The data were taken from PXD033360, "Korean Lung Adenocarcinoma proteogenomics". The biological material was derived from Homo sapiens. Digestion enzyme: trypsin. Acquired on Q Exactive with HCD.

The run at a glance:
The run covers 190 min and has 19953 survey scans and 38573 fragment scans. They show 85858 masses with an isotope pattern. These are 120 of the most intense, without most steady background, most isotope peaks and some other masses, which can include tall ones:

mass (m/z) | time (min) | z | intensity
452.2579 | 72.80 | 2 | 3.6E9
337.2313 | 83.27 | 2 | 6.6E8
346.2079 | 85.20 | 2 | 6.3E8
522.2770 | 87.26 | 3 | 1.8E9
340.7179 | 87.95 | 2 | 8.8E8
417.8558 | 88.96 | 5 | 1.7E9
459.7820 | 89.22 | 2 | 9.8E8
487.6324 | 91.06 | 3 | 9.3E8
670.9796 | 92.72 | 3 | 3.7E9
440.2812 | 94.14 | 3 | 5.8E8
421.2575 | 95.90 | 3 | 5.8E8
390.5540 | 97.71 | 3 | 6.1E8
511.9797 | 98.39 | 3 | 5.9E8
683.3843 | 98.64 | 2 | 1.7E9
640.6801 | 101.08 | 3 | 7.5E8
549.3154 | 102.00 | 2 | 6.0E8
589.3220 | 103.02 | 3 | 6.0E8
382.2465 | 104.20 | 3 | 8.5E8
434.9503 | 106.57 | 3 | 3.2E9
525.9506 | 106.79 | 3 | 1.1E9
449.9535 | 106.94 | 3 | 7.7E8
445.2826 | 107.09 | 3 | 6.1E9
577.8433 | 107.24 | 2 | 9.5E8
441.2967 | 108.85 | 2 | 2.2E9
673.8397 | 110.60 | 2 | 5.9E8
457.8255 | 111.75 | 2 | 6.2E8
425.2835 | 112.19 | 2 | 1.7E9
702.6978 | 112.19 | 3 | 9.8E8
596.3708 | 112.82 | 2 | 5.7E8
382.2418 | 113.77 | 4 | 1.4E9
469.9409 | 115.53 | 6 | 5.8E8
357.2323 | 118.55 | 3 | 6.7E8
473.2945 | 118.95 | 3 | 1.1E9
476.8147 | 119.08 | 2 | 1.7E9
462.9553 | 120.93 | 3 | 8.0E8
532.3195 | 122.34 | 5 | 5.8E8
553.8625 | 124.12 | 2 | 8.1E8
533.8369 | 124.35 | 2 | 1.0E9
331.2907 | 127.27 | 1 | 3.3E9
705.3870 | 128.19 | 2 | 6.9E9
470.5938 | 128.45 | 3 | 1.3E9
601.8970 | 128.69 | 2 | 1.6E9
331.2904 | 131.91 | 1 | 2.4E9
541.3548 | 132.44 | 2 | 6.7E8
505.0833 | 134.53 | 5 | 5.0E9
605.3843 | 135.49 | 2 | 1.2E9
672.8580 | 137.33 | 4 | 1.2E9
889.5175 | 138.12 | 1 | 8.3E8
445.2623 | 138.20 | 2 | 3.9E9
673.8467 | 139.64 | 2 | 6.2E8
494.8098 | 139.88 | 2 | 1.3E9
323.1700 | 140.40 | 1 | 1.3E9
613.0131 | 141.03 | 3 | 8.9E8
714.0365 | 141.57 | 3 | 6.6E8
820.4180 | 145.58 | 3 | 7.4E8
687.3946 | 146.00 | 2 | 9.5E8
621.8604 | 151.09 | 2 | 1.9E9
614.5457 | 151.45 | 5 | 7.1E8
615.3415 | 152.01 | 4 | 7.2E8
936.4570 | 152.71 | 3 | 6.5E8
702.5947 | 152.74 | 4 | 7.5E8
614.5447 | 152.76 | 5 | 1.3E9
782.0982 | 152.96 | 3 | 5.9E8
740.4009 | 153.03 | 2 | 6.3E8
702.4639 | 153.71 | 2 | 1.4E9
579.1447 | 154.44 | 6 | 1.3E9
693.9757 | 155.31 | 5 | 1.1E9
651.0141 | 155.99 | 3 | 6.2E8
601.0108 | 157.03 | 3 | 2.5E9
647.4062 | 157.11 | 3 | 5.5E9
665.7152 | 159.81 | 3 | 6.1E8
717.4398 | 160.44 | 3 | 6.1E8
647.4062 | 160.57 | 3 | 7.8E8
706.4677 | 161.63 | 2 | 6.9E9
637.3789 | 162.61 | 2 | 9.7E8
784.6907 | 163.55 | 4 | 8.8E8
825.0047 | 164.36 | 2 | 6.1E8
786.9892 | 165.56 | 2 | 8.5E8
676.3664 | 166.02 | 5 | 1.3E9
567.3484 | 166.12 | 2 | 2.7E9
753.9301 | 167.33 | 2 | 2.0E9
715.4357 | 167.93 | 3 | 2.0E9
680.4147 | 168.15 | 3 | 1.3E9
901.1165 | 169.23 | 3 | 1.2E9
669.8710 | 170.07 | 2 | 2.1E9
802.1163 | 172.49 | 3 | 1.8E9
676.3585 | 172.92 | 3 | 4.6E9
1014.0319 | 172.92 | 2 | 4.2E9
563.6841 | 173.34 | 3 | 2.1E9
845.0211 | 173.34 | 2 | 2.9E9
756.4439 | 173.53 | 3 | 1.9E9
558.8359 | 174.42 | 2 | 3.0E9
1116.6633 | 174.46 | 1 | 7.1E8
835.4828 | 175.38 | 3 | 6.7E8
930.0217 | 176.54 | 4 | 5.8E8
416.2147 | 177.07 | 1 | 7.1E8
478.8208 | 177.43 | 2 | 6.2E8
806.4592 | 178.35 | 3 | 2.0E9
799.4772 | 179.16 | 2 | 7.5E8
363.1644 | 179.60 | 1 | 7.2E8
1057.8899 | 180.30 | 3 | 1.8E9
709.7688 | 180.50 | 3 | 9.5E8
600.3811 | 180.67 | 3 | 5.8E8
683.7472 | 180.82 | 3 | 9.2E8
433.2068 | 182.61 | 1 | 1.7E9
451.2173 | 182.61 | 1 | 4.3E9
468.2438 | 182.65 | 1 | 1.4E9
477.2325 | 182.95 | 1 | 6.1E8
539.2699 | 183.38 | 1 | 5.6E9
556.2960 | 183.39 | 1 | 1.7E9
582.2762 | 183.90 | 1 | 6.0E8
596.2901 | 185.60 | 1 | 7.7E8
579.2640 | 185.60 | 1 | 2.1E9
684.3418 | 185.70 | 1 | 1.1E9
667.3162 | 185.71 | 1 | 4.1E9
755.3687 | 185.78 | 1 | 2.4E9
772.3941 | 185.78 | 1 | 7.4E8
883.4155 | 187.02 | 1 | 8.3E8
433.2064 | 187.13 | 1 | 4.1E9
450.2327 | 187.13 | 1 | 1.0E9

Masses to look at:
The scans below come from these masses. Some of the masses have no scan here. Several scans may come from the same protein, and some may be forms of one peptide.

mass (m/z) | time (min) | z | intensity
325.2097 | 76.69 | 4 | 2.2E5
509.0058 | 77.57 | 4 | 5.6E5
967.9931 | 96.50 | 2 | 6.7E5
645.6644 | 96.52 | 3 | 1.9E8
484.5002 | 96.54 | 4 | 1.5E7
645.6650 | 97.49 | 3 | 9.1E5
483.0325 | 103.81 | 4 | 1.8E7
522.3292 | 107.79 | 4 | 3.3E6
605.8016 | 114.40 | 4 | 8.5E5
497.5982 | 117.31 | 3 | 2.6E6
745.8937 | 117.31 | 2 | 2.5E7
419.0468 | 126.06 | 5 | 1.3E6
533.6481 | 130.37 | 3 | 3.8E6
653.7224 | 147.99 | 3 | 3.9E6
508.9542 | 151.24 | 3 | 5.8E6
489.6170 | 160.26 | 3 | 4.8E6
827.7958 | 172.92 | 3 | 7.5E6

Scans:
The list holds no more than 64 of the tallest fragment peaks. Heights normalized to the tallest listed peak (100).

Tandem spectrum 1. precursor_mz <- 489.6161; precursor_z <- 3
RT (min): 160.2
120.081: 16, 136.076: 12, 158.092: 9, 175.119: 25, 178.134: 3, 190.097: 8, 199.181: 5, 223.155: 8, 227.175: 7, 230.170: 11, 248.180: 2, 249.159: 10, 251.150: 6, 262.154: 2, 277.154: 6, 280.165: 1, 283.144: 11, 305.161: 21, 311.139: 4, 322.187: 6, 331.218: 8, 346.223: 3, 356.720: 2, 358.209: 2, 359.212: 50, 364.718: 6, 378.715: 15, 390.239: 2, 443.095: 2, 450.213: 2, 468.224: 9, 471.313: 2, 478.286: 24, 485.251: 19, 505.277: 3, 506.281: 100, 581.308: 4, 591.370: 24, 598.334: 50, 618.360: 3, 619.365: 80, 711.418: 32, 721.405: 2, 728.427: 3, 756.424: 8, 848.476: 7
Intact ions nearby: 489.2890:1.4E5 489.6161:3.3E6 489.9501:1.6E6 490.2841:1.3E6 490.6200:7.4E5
Interpreted peaks: 175.119 = y1; 322.187 = y2; 485.251 = y3; 598.334 = y4; 711.418 = y5; 848.476 = y6; 359.212 = b1; 506.281 = b2; 619.365 = b3; 756.424 = b4; 378.715 = b4++; 158.092 = y1-NH3; 305.161 = y2-NH3; 468.224 = y3-NH3; 581.308 = y4-NH3; 331.218 = a1; 478.286 = a2; 591.370 = a3; 728.427 = a4; 199.181 = IL-CO internal; 223.155 = IH-CO internal; 227.175 = IL internal; 249.159 = LY-CO internal; 251.150 = IH internal; 277.154 = LY internal; 283.144 = YF-CO internal; 311.139 = YF internal; 390.239 = ILY internal; 120.081 = F immonium; 136.076 = Y immonium; 230.170 = cleaved tag
Best candidate: (+229.16)-EFIHILYFR
Match probability: 0.99
Next best: none found
Source protein: Actin-related protein 10 (ACTR10, Q9NZ32)

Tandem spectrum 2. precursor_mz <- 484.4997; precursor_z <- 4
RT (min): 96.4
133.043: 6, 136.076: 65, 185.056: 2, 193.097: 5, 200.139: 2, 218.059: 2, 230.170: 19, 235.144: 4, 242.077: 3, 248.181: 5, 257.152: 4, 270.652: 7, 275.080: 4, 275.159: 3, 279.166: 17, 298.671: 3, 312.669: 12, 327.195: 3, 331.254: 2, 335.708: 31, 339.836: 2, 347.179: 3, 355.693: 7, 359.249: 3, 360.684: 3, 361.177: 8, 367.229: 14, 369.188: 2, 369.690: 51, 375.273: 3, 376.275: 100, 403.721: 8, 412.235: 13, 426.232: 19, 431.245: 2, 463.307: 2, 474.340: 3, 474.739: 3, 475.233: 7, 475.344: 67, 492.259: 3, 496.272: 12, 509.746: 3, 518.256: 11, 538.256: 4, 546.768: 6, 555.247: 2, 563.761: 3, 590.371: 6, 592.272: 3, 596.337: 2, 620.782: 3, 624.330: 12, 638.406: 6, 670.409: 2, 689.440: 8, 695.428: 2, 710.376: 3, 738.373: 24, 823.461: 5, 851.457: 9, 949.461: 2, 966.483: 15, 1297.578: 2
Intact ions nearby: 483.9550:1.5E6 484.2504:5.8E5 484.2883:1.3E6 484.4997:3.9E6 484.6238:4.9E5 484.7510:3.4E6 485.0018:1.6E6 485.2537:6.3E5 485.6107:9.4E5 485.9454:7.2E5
Interpreted peaks: 376.275 = y1; 475.344 = y2; 638.406 = y3; 695.428 = y4; 367.229 = b1; 496.272 = b2; 624.330 = b3; 312.669 = b3++; 738.373 = b4; 369.690 = b4++; 851.457 = b5; 426.232 = b5++; 966.483 = b6; 563.761 = b7++; 592.272 = b8++; 620.782 = b9++; 1297.578 = b10; 359.249 = y1-NH3; 360.684 = b4-H2O++; 361.177 = b4-NH3++; 949.461 = b6-NH3; 474.739 = b6-H2O++; 475.233 = b6-NH3++; 555.247 = b7-NH3++; 596.337 = a3; 710.376 = a4; 823.461 = a5; 218.059 = C(+57.02)G internal; 275.080 = C(+57.02)GG internal; 133.043 = C(cam) immonium; 136.076 = Y immonium; 230.170 = cleaved tag
Best candidate: (+229.16)-HEQNIDC(+57.02)GGGYVK(+229.16)
Match probability: 0.99
Next best: none found
Source protein: Calreticulin (CALR, P27797)

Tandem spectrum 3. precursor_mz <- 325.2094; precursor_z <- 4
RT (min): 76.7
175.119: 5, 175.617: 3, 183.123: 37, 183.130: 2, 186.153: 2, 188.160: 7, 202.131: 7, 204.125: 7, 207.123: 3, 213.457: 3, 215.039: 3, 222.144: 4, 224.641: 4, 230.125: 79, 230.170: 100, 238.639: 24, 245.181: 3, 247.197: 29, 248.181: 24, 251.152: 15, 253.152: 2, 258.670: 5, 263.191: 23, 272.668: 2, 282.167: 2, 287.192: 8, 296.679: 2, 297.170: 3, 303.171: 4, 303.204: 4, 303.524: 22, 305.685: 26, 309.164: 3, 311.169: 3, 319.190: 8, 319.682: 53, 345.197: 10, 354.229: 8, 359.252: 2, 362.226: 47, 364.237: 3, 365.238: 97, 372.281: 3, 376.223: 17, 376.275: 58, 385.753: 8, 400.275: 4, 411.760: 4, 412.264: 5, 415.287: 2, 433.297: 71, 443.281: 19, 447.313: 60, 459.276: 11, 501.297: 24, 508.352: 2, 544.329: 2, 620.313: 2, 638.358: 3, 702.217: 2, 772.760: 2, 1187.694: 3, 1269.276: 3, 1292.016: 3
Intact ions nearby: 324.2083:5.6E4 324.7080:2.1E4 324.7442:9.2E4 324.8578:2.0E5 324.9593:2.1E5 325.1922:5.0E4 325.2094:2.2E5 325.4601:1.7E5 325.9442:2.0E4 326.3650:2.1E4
Interpreted peaks: 376.275 = y1; 447.313 = y2; 345.197 = b1; 501.297 = b2; 251.152 = b2++; 638.358 = b3; 319.682 = b3++; 213.457 = b3+++; 376.223 = b4++; 359.252 = y1-NH3; 311.169 = b3-NH3++; 230.170 = cleaved tag
Best candidate: (+229.16)-DRHLVAK(+229.16) as its M+1 isotope
Match probability: 0.99
Next best: none found
Source protein: Glycerol-3-phosphate acyltransferase 4 (GPAT4, Q86UL3)

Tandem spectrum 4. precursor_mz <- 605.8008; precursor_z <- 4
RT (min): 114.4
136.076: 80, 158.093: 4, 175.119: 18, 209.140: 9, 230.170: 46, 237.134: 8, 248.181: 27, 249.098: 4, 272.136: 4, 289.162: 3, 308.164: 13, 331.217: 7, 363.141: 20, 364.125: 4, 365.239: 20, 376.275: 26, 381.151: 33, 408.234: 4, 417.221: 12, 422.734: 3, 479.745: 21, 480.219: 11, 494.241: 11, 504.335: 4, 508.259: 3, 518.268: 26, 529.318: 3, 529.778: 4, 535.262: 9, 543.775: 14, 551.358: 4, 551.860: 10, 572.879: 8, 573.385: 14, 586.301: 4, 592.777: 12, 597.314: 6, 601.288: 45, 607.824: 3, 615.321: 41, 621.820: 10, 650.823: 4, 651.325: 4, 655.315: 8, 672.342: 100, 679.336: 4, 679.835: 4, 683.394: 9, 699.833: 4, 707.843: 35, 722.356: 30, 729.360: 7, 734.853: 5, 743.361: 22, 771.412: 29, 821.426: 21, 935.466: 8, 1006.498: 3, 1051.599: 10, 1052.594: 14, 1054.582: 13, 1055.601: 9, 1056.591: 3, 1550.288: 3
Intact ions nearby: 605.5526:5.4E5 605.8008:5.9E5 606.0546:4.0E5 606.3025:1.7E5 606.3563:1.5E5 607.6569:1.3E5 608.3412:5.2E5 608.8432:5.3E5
Interpreted peaks: 175.119 = y1; 289.162 = y2; 417.221 = y3; 518.268 = y4; 615.321 = y5; 308.164 = y5++; 672.342 = y6; 771.412 = y7; 494.241 = b6++; 543.775 = b7++; 601.288 = b8++; 650.823 = b9++; 679.336 = b10++; 707.843 = b11++; 743.361 = b12++; 158.093 = y1-NH3; 272.136 = y2-NH3; 597.314 = y5-H2O; 655.315 = y6-NH3; 535.262 = b7-NH3++; 592.777 = b8-NH3++; 734.853 = b12-NH3++; 209.140 = HV-CO internal; 237.134 = HV internal; 136.076 = Y immonium; 230.170 = cleaved tag; 651.325 = b9++ 13C; 679.835 = b10++ 13C
Best candidate: (+229.16)-NEHVDYVDVGGAYVGPTQNR as its M+1 isotope
Match probability: 0.99
Next best: none found
Source protein: Amine oxidase [flavin-containing] A (MAOA, P21397)

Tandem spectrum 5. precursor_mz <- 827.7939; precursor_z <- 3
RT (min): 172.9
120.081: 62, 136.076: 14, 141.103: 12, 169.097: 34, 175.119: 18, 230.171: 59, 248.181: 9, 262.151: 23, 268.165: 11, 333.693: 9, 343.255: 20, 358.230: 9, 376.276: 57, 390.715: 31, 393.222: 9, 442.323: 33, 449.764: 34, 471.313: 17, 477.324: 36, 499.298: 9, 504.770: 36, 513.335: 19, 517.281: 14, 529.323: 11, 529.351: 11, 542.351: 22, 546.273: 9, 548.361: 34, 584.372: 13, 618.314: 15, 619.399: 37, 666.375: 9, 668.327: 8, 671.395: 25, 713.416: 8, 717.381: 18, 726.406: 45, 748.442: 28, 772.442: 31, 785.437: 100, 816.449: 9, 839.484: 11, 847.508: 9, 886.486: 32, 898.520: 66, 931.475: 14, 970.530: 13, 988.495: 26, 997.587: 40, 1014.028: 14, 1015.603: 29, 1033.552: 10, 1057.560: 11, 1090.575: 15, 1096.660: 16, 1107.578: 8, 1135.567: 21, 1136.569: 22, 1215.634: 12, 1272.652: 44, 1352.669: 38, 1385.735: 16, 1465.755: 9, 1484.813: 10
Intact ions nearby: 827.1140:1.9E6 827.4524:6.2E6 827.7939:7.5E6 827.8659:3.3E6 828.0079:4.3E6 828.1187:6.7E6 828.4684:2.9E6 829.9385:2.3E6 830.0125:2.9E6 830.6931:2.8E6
Interpreted peaks: 175.119 = y1; 726.406 = y6; 839.484 = y7; 970.530 = y8; 1057.560 = y9; 1215.634 = y11; 1272.652 = y12; 1385.735 = y13; 1484.813 = y14; 358.230 = b1; 471.313 = b2; 542.351 = b3; 671.395 = b4; 785.437 = b5; 898.520 = b6; 997.587 = b7; 1096.660 = b8; 268.165 = LPG internal; 120.081 = F immonium; 230.171 = cleaved tag
Best candidate: (+229.16)-QLAENLVVIGGTSMLPGFLHR
Match probability: 0.90
Next best: none found
Source protein: Actin-related protein 10 (ACTR10, Q9NZ32)

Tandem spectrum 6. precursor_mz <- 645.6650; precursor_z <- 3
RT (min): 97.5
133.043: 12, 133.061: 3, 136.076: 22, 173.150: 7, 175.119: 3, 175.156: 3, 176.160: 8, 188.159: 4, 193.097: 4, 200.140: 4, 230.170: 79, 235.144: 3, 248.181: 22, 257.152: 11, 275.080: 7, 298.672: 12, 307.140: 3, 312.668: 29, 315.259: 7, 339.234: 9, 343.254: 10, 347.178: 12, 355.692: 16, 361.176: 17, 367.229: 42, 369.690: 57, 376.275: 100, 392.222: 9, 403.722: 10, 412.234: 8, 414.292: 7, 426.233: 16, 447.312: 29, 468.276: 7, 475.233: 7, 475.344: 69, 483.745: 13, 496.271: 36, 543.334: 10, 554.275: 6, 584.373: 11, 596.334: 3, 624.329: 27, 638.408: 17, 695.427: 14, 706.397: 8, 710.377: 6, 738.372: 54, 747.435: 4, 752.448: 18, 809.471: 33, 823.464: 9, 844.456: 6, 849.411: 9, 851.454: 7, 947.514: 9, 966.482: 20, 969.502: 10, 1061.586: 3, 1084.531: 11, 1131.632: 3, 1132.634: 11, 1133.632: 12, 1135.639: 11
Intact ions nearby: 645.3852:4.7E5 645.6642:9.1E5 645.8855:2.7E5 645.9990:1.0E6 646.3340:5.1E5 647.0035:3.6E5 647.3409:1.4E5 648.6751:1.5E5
Same neutral mass as scan 2, at another charge. Recurring here: that scan's b4++, b5, b5++, b6, y1, y2, y3 and y4.
Interpreted peaks: 376.275 = y1; 475.344 = y2; 638.408 = y3; 695.427 = y4; 752.448 = y5; 809.471 = y6; 969.502 = y7; 1084.531 = y8; 367.229 = b1; 496.271 = b2; 624.329 = b3; 312.668 = b3++; 738.372 = b4; 369.690 = b4++; 851.454 = b5; 426.233 = b5++; 966.482 = b6; 483.745 = b6++; 361.176 = b4-NH3++; 475.233 = b6-NH3++; 339.234 = a1; 468.276 = a2; 596.334 = a3; 710.377 = a4; 823.464 = a5; 275.080 = C(+57.02)GG internal; 133.043 = C(cam) immonium; 136.076 = Y immonium; 230.170 = cleaved tag
Best candidate: (+229.16)-HEQNIDC(+57.02)GGGYVK(+229.16)
Match probability: 0.99
Next best: none found
Source protein: Calreticulin (CALR, P27797)
Looks chimeric with: (+229.16)-LAEYHAK(+229.16) (2+), giving 414.292 = b2; 447.312 = y2; 543.334 = b3; 584.373 = y3; 706.397 = b4; 747.435 = y4; 947.514 = y6

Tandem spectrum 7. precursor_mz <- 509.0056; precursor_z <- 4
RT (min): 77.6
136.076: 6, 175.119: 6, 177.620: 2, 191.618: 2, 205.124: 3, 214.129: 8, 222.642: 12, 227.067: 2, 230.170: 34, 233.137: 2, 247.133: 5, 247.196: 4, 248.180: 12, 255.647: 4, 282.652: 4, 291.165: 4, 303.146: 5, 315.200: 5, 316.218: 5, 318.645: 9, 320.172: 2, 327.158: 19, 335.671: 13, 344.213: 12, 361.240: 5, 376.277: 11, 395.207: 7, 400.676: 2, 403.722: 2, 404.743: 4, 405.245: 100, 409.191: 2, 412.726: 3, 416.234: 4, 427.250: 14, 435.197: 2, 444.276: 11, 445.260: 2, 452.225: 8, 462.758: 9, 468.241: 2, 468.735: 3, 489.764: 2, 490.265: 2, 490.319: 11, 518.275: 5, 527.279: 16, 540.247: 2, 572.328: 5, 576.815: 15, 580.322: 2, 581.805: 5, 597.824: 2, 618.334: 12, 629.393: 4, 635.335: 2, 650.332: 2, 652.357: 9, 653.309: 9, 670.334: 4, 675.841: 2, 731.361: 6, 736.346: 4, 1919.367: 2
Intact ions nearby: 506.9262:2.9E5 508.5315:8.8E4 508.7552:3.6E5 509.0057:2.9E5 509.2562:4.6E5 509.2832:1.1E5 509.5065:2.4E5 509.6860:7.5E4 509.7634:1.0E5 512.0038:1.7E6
Interpreted peaks: 376.277 = y1; 490.319 = y2; 405.245 = y4++; 462.758 = y5++; 527.279 = y6++; 576.815 = y7++; 650.332 = y8++; 344.213 = b1; 629.393 = y3-NH3; 315.200 = y3-NH3++; 518.275 = y6-H2O++; 618.334 = y8-CH4SO++; 427.250 = b2-CH4SO; 670.334 = b4-CH4SO; 316.218 = a1; 320.172 = YR internal; 435.197 = DYR internal; 136.076 = Y immonium; 230.170 = cleaved tag
Best candidate: (+229.16)-NM(+15.99)QDM(+15.99)VEDYRNK(+229.16)
Match probability: 0.90
Next best: none found
Source protein: Keratin, type II cytoskeletal 1 (KRT1, P04264) (or a close relative), a common contaminant

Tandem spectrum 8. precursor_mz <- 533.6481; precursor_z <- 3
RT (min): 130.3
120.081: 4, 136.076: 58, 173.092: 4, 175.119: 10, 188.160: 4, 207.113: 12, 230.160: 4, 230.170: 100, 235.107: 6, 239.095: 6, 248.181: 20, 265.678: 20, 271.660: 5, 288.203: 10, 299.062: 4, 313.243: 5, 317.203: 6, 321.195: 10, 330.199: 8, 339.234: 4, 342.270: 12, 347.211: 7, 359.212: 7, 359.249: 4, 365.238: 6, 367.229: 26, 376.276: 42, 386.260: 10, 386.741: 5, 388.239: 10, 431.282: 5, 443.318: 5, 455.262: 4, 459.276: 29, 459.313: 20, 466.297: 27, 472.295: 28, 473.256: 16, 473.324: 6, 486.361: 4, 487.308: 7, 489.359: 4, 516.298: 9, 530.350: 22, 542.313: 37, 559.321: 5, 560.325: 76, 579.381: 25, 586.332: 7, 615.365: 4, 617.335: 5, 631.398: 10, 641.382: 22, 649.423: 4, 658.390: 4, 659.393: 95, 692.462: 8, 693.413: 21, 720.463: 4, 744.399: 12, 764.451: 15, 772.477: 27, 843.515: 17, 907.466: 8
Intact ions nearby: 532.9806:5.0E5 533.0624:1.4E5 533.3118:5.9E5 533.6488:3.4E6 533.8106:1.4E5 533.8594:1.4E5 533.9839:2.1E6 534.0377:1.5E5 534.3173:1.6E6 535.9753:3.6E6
Interpreted peaks: 175.119 = y1; 586.332 = y5; 744.399 = y7; 907.466 = y8; 367.229 = b1; 466.297 = b2; 579.381 = b3; 692.462 = b4; 455.262 = y4-NH3; 339.234 = a1; 136.076 = Y immonium; 230.170 = cleaved tag
Best candidate: (+229.16)-HVLLYGTNPLSR
Match probability: 0.90
Next best: none found
Source protein: Histone deacetylase 7 (HDAC7, Q8WUI4)

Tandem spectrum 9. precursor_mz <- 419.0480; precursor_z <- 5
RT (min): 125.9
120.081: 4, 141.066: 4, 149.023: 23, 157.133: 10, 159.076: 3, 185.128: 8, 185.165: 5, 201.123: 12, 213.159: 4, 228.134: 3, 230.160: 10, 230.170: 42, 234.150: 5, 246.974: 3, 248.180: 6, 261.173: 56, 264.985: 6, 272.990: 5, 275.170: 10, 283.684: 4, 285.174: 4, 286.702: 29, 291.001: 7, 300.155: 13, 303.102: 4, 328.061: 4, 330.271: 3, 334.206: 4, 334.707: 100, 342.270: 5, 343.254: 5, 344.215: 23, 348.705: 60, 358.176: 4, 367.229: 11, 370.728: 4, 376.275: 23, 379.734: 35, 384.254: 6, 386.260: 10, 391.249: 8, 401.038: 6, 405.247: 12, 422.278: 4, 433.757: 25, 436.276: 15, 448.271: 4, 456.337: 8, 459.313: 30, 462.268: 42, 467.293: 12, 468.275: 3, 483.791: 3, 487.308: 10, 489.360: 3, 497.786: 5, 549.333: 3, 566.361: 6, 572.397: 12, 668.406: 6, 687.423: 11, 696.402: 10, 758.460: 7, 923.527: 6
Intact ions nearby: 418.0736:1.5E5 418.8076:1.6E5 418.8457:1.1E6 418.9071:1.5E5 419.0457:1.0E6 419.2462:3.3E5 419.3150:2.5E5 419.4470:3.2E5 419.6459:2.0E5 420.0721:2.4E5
Interpreted peaks: none
Best candidate: unidentified

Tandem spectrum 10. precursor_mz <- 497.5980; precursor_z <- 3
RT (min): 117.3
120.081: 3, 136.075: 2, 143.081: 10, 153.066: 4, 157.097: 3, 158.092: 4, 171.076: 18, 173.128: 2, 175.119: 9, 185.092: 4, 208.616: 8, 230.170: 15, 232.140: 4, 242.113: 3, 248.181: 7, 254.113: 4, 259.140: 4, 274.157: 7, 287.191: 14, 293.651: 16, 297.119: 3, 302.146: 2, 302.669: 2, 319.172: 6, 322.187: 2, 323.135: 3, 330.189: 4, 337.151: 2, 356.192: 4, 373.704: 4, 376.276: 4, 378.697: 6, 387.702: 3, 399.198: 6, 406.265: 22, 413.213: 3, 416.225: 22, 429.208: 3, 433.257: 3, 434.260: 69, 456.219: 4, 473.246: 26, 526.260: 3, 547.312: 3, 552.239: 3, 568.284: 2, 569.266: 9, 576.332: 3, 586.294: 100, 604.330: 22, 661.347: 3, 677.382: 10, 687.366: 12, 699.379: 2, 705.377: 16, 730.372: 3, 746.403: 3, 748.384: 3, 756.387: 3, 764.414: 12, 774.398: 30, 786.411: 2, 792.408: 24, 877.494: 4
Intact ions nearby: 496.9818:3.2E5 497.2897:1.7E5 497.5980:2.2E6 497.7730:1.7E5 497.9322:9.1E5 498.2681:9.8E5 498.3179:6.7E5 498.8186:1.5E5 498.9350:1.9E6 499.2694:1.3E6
Interpreted peaks: 175.119 = y1; 232.140 = y2; 319.172 = y3; 416.225 = y4; 208.616 = y4++; 473.246 = y5; 586.294 = y6; 293.651 = y6++; 699.379 = y7; 786.411 = y8; 287.191 = b1; 434.260 = b2; 547.312 = b3; 604.330 = b4; 705.377 = b5; 792.408 = b6; 158.092 = y1-NH3; 302.146 = y3-NH3; 399.198 = y4-NH3; 456.219 = y5-NH3; 568.284 = y6-H2O; 569.266 = y6-NH3; 687.366 = b5-H2O; 774.398 = b6-H2O; 406.265 = a2; 576.332 = a4; 677.382 = a5; 764.414 = a6; 143.081 = P(+15.99)G-CO internal; 157.097 = PS-CO internal; 171.076 = P(+15.99)G internal; 185.092 = PS internal; 242.113 = GPS internal; 120.081 = F immonium; 230.170 = cleaved tag
Best candidate: (+229.16)-GFP(+15.99)GTSLP(+15.99)GPSGR
Match probability: 0.90
Next best: none found
Source protein: Collagen alpha-1(IV) chain (COL4A1, P02462)

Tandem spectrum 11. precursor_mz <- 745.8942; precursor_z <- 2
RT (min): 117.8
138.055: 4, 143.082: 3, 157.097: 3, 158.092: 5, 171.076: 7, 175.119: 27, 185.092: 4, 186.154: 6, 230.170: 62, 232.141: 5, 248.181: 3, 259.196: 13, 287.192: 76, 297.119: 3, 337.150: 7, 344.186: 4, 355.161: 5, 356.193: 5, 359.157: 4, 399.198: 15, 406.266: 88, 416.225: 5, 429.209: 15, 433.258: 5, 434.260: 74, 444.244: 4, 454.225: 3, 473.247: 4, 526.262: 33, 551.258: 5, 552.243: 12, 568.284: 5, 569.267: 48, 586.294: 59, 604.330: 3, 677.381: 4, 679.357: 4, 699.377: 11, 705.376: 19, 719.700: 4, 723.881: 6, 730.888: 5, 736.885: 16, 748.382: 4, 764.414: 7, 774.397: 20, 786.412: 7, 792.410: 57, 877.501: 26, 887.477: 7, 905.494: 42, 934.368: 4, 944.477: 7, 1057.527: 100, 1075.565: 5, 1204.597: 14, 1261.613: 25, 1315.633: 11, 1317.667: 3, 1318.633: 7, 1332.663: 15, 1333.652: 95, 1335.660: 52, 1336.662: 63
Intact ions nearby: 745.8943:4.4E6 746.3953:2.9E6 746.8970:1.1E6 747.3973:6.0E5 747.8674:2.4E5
Same neutral mass as scan 10, at another charge. The peaks in common include that scan's b6, y1, y2, y4, y5, y6, y7 and y8.
Interpreted peaks: 175.119 = y1; 232.141 = y2; 416.225 = y4; 473.247 = y5; 586.294 = y6; 699.377 = y7; 786.412 = y8; 944.477 = y10; 1057.527 = y11; 1204.597 = y12; 287.192 = b1; 434.260 = b2; 604.330 = b4; 705.376 = b5; 792.410 = b6; 905.494 = b7; 1075.565 = b9; 158.092 = y1-NH3; 399.198 = y4-NH3; 568.284 = y6-H2O; 569.267 = y6-NH3; 774.397 = b6-H2O; 887.477 = b7-H2O; 259.196 = a1; 406.266 = a2; 677.381 = a5; 764.414 = a6; 877.501 = a7; 736.885 = precursor-H2O++; 143.082 = P(+15.99)G-CO internal; 157.097 = PS-CO internal; 171.076 = P(+15.99)G internal; 185.092 = PS internal; 355.161 = P(+15.99)GPS internal; 359.157 = P(+15.99)GTS internal; 230.170 = cleaved tag
Best candidate: (+229.16)-GFP(+15.99)GTSLP(+15.99)GPSGR
Match probability: 0.90
Next best: none found
Source protein: Collagen alpha-1(IV) chain (COL4A1, P02462)

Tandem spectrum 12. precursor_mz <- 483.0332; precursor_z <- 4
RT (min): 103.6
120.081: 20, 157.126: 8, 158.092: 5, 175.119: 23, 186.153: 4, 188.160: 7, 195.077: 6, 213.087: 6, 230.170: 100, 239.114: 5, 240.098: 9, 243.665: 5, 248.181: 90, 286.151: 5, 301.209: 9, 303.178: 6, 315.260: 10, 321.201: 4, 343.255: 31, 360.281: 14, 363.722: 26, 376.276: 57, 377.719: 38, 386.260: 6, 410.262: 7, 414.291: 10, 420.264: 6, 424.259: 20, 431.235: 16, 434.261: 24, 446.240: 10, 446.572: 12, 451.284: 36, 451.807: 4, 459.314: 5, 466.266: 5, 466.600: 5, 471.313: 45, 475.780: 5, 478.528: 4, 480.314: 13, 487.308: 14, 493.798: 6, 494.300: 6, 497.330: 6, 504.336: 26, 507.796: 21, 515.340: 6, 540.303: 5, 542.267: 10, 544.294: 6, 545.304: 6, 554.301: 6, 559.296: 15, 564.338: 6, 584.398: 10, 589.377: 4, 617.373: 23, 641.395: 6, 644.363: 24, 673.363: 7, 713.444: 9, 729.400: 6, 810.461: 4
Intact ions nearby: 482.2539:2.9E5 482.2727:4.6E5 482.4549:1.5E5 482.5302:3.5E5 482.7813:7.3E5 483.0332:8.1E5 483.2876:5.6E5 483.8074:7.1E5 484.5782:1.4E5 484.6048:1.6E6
Interpreted peaks: 175.119 = y1; 303.178 = y2; 431.235 = y3; 559.296 = y4; 729.400 = y6; 343.255 = b1; 480.314 = b2; 617.373 = b3; 377.719 = b4++; 434.261 = b5++; 507.796 = b6++; 564.338 = b7++; 158.092 = y1-NH3; 286.151 = y2-NH3; 542.267 = y4-NH3; 315.260 = a1; 589.377 = a3; 120.081 = F immonium; 230.170 = cleaved tag
Best candidate: (+229.16)-LHHHLFLAGLQQQR as its M+2 isotope
Match probability: 0.99
Next best: none found
Source protein: Histone deacetylase 7 (HDAC7, Q8WUI4)

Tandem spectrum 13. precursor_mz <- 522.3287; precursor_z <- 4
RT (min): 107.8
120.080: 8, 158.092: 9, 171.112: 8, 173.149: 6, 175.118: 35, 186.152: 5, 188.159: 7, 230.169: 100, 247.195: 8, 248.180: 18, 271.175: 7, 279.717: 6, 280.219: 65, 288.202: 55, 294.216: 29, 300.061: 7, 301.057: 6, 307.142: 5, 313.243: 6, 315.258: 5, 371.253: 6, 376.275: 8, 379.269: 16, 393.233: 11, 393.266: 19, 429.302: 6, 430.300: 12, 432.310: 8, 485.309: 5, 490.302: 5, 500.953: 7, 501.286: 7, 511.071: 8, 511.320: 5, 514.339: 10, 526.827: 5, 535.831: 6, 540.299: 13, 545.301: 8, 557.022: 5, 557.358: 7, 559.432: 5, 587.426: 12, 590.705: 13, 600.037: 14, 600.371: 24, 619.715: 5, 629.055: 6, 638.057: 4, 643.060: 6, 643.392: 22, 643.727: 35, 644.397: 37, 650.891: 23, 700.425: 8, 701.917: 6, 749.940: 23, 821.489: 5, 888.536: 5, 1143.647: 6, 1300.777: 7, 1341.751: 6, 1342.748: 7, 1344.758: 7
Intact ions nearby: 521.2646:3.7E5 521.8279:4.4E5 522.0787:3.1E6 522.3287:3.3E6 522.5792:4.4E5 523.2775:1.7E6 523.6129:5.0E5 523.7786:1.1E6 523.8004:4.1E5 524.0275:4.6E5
Interpreted peaks: 175.118 = y1; 288.202 = y2; 545.301 = y5; 1300.777 = y10; 650.891 = y10++; 749.940 = y12++; 587.426 = b1; 294.216 = b1++; 393.266 = b3++; 485.309 = b5++; 535.831 = b6++; 514.339 = b8+++; 557.022 = b10+++; 600.037 = b11+++; 158.092 = y1-NH3; 271.175 = y2-NH3; 526.827 = b6-H2O++; 559.432 = a1; 230.169 = cleaved tag; 557.358 = b10+++ 13C; 600.371 = b11+++ 13C
Best candidate: (+229.16)-K(+229.16)PTPSTLK(+229.16)AGELR as its M+1 isotope
Match probability: 0.99
Next best: none found
Source protein: Collagen alpha-1(IV) chain (COL4A1, P02462)

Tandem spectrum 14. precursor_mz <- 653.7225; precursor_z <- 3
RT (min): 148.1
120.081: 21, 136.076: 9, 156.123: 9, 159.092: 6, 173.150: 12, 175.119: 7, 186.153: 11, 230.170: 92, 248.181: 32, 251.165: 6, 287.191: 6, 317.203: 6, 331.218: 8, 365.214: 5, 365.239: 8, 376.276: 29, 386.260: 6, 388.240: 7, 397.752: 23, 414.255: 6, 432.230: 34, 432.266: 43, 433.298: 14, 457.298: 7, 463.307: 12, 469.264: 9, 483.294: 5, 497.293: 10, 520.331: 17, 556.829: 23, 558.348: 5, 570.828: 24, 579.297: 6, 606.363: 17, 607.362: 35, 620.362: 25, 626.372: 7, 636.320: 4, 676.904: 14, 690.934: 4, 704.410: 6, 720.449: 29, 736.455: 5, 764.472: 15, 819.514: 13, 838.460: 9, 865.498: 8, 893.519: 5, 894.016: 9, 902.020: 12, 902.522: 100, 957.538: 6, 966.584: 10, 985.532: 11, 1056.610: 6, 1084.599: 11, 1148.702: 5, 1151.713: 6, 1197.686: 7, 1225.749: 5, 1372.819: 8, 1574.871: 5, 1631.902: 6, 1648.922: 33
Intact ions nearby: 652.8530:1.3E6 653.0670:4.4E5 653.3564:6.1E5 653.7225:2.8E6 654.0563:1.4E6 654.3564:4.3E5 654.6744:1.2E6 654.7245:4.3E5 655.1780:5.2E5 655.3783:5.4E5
Interpreted peaks: 376.276 = y1; 433.298 = y2; 520.331 = y3; 607.362 = y4; 720.449 = y5; 819.514 = y6; 966.584 = y7; 690.934 = y9++; 764.472 = y10++; 317.203 = b1; 432.230 = b2; 579.297 = b3; 636.320 = b4; 497.293 = b5++; 570.828 = b6++; 620.362 = b7++; 676.904 = b8++; 120.081 = F immonium; 230.170 = cleaved tag
Best candidate: (+229.16)-SDFGK(+229.16)FVLSSGK(+229.16)
Match probability: 0.99
Next best: none found
Source protein: Calreticulin (CALR, P27797)

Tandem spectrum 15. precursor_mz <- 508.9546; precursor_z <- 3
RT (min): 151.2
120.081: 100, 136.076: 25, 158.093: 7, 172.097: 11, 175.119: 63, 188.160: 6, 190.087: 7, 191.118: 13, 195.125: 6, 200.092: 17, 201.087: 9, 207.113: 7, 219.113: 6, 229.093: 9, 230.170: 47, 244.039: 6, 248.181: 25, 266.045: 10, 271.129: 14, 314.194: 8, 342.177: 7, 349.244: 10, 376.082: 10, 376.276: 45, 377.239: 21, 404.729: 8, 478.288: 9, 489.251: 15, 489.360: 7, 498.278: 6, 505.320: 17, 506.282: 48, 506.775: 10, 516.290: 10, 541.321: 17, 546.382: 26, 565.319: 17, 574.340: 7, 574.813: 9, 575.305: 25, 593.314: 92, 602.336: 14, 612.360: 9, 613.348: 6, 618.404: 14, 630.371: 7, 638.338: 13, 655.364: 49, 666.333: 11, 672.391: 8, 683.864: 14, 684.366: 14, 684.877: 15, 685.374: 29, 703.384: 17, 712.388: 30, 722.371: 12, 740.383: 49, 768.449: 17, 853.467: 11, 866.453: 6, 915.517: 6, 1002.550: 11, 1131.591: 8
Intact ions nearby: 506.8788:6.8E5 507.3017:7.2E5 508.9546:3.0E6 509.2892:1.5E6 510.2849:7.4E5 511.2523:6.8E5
Interpreted peaks: 175.119 = y1; 672.391 = y5; 574.813 = y9++; 377.239 = b1; 506.282 = b2; 593.314 = b3; 740.383 = b4; 853.467 = b5; 158.093 = y1-NH3; 314.194 = y2-NH3; 541.321 = y4-NH3; 655.364 = y5-NH3; 768.449 = y6-NH3; 915.517 = y7-NH3; 1002.550 = y8-NH3; 1131.591 = y9-NH3; 575.305 = b3-H2O; 722.371 = b4-H2O; 349.244 = a1; 478.288 = a2; 565.319 = a3; 712.388 = a4; 229.093 = NN internal; 342.177 = INN internal; 498.278 = NNLR internal; 120.081 = F immonium; 230.170 = cleaved tag
Best candidate: (+229.16)-FESFINNLRR
Match probability: 0.99
Next best: none found
Source protein: Keratin, type II cytoskeletal 1 (KRT1, P04264) (or a close relative), a common contaminant

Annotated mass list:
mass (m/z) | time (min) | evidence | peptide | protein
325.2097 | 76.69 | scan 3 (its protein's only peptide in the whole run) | (+229.16)-DRHLVAK(+229.16) as its M+1 isotope | GPAT4 (rests on one peptide)
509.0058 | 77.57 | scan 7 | (+229.16)-NM(+15.99)QDM(+15.99)VEDYRNK(+229.16) | KRT1 (or a close relative), a contaminant
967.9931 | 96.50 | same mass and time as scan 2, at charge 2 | (+229.16)-HEQNIDC(+57.02)GGGYVK(+229.16) | CALR
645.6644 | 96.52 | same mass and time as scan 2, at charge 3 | (+229.16)-HEQNIDC(+57.02)GGGYVK(+229.16) | CALR
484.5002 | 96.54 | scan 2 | (+229.16)-HEQNIDC(+57.02)GGGYVK(+229.16) | CALR
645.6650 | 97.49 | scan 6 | (+229.16)-HEQNIDC(+57.02)GGGYVK(+229.16) | CALR
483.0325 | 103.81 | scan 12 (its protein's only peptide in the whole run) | (+229.16)-LHHHLFLAGLQQQR as its M+2 isotope | HDAC7 (rests on one peptide)
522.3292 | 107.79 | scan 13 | (+229.16)-K(+229.16)PTPSTLK(+229.16)AGELR as its M+1 isotope | COL4A1
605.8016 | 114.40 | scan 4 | (+229.16)-NEHVDYVDVGGAYVGPTQNR as its M+1 isotope | MAOA
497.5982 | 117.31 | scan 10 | (+229.16)-GFP(+15.99)GTSLP(+15.99)GPSGR | COL4A1
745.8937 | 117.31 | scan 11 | (+229.16)-GFP(+15.99)GTSLP(+15.99)GPSGR | COL4A1
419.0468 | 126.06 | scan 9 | unknown | -
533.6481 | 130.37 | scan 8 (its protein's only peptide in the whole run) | (+229.16)-HVLLYGTNPLSR | HDAC7 (rests on one peptide)
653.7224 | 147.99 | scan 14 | (+229.16)-SDFGK(+229.16)FVLSSGK(+229.16) | CALR
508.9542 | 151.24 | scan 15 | (+229.16)-FESFINNLRR | KRT1 (or a close relative), a contaminant
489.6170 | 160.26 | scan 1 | (+229.16)-EFIHILYFR | ACTR10
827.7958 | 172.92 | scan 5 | (+229.16)-QLAENLVVIGGTSMLPGFLHR | ACTR10

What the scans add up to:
- Scans 1 and 5: 2 peptides of Actin-related protein 10 (ACTR10, Q9NZ32). These scans cover residues 70-78 and 298-318 of its 417 residues.
- Scans 2, 6 and 14: 2 peptides of Calreticulin (CALR, P27797). These scans cover residues 44-55 and 99-111 of its 417 residues.
- Scans 7 and 15: 2 peptides of Keratin, type II cytoskeletal 1 (KRT1, P04264), a common contaminant. These scans cover residues 231-240 and 258-269 of its 644 residues.
- Scans 8 and 12: 2 peptides of Histone deacetylase 7 (HDAC7, Q8WUI4). These scans cover residues 28-41 and 585-596 of its 952 residues.
- Scans 10, 11 and 13: 2 peptides of Collagen alpha-1(IV) chain (COL4A1, P02462). These scans cover residues 397-409 and 1644-1656 of its 1669 residues.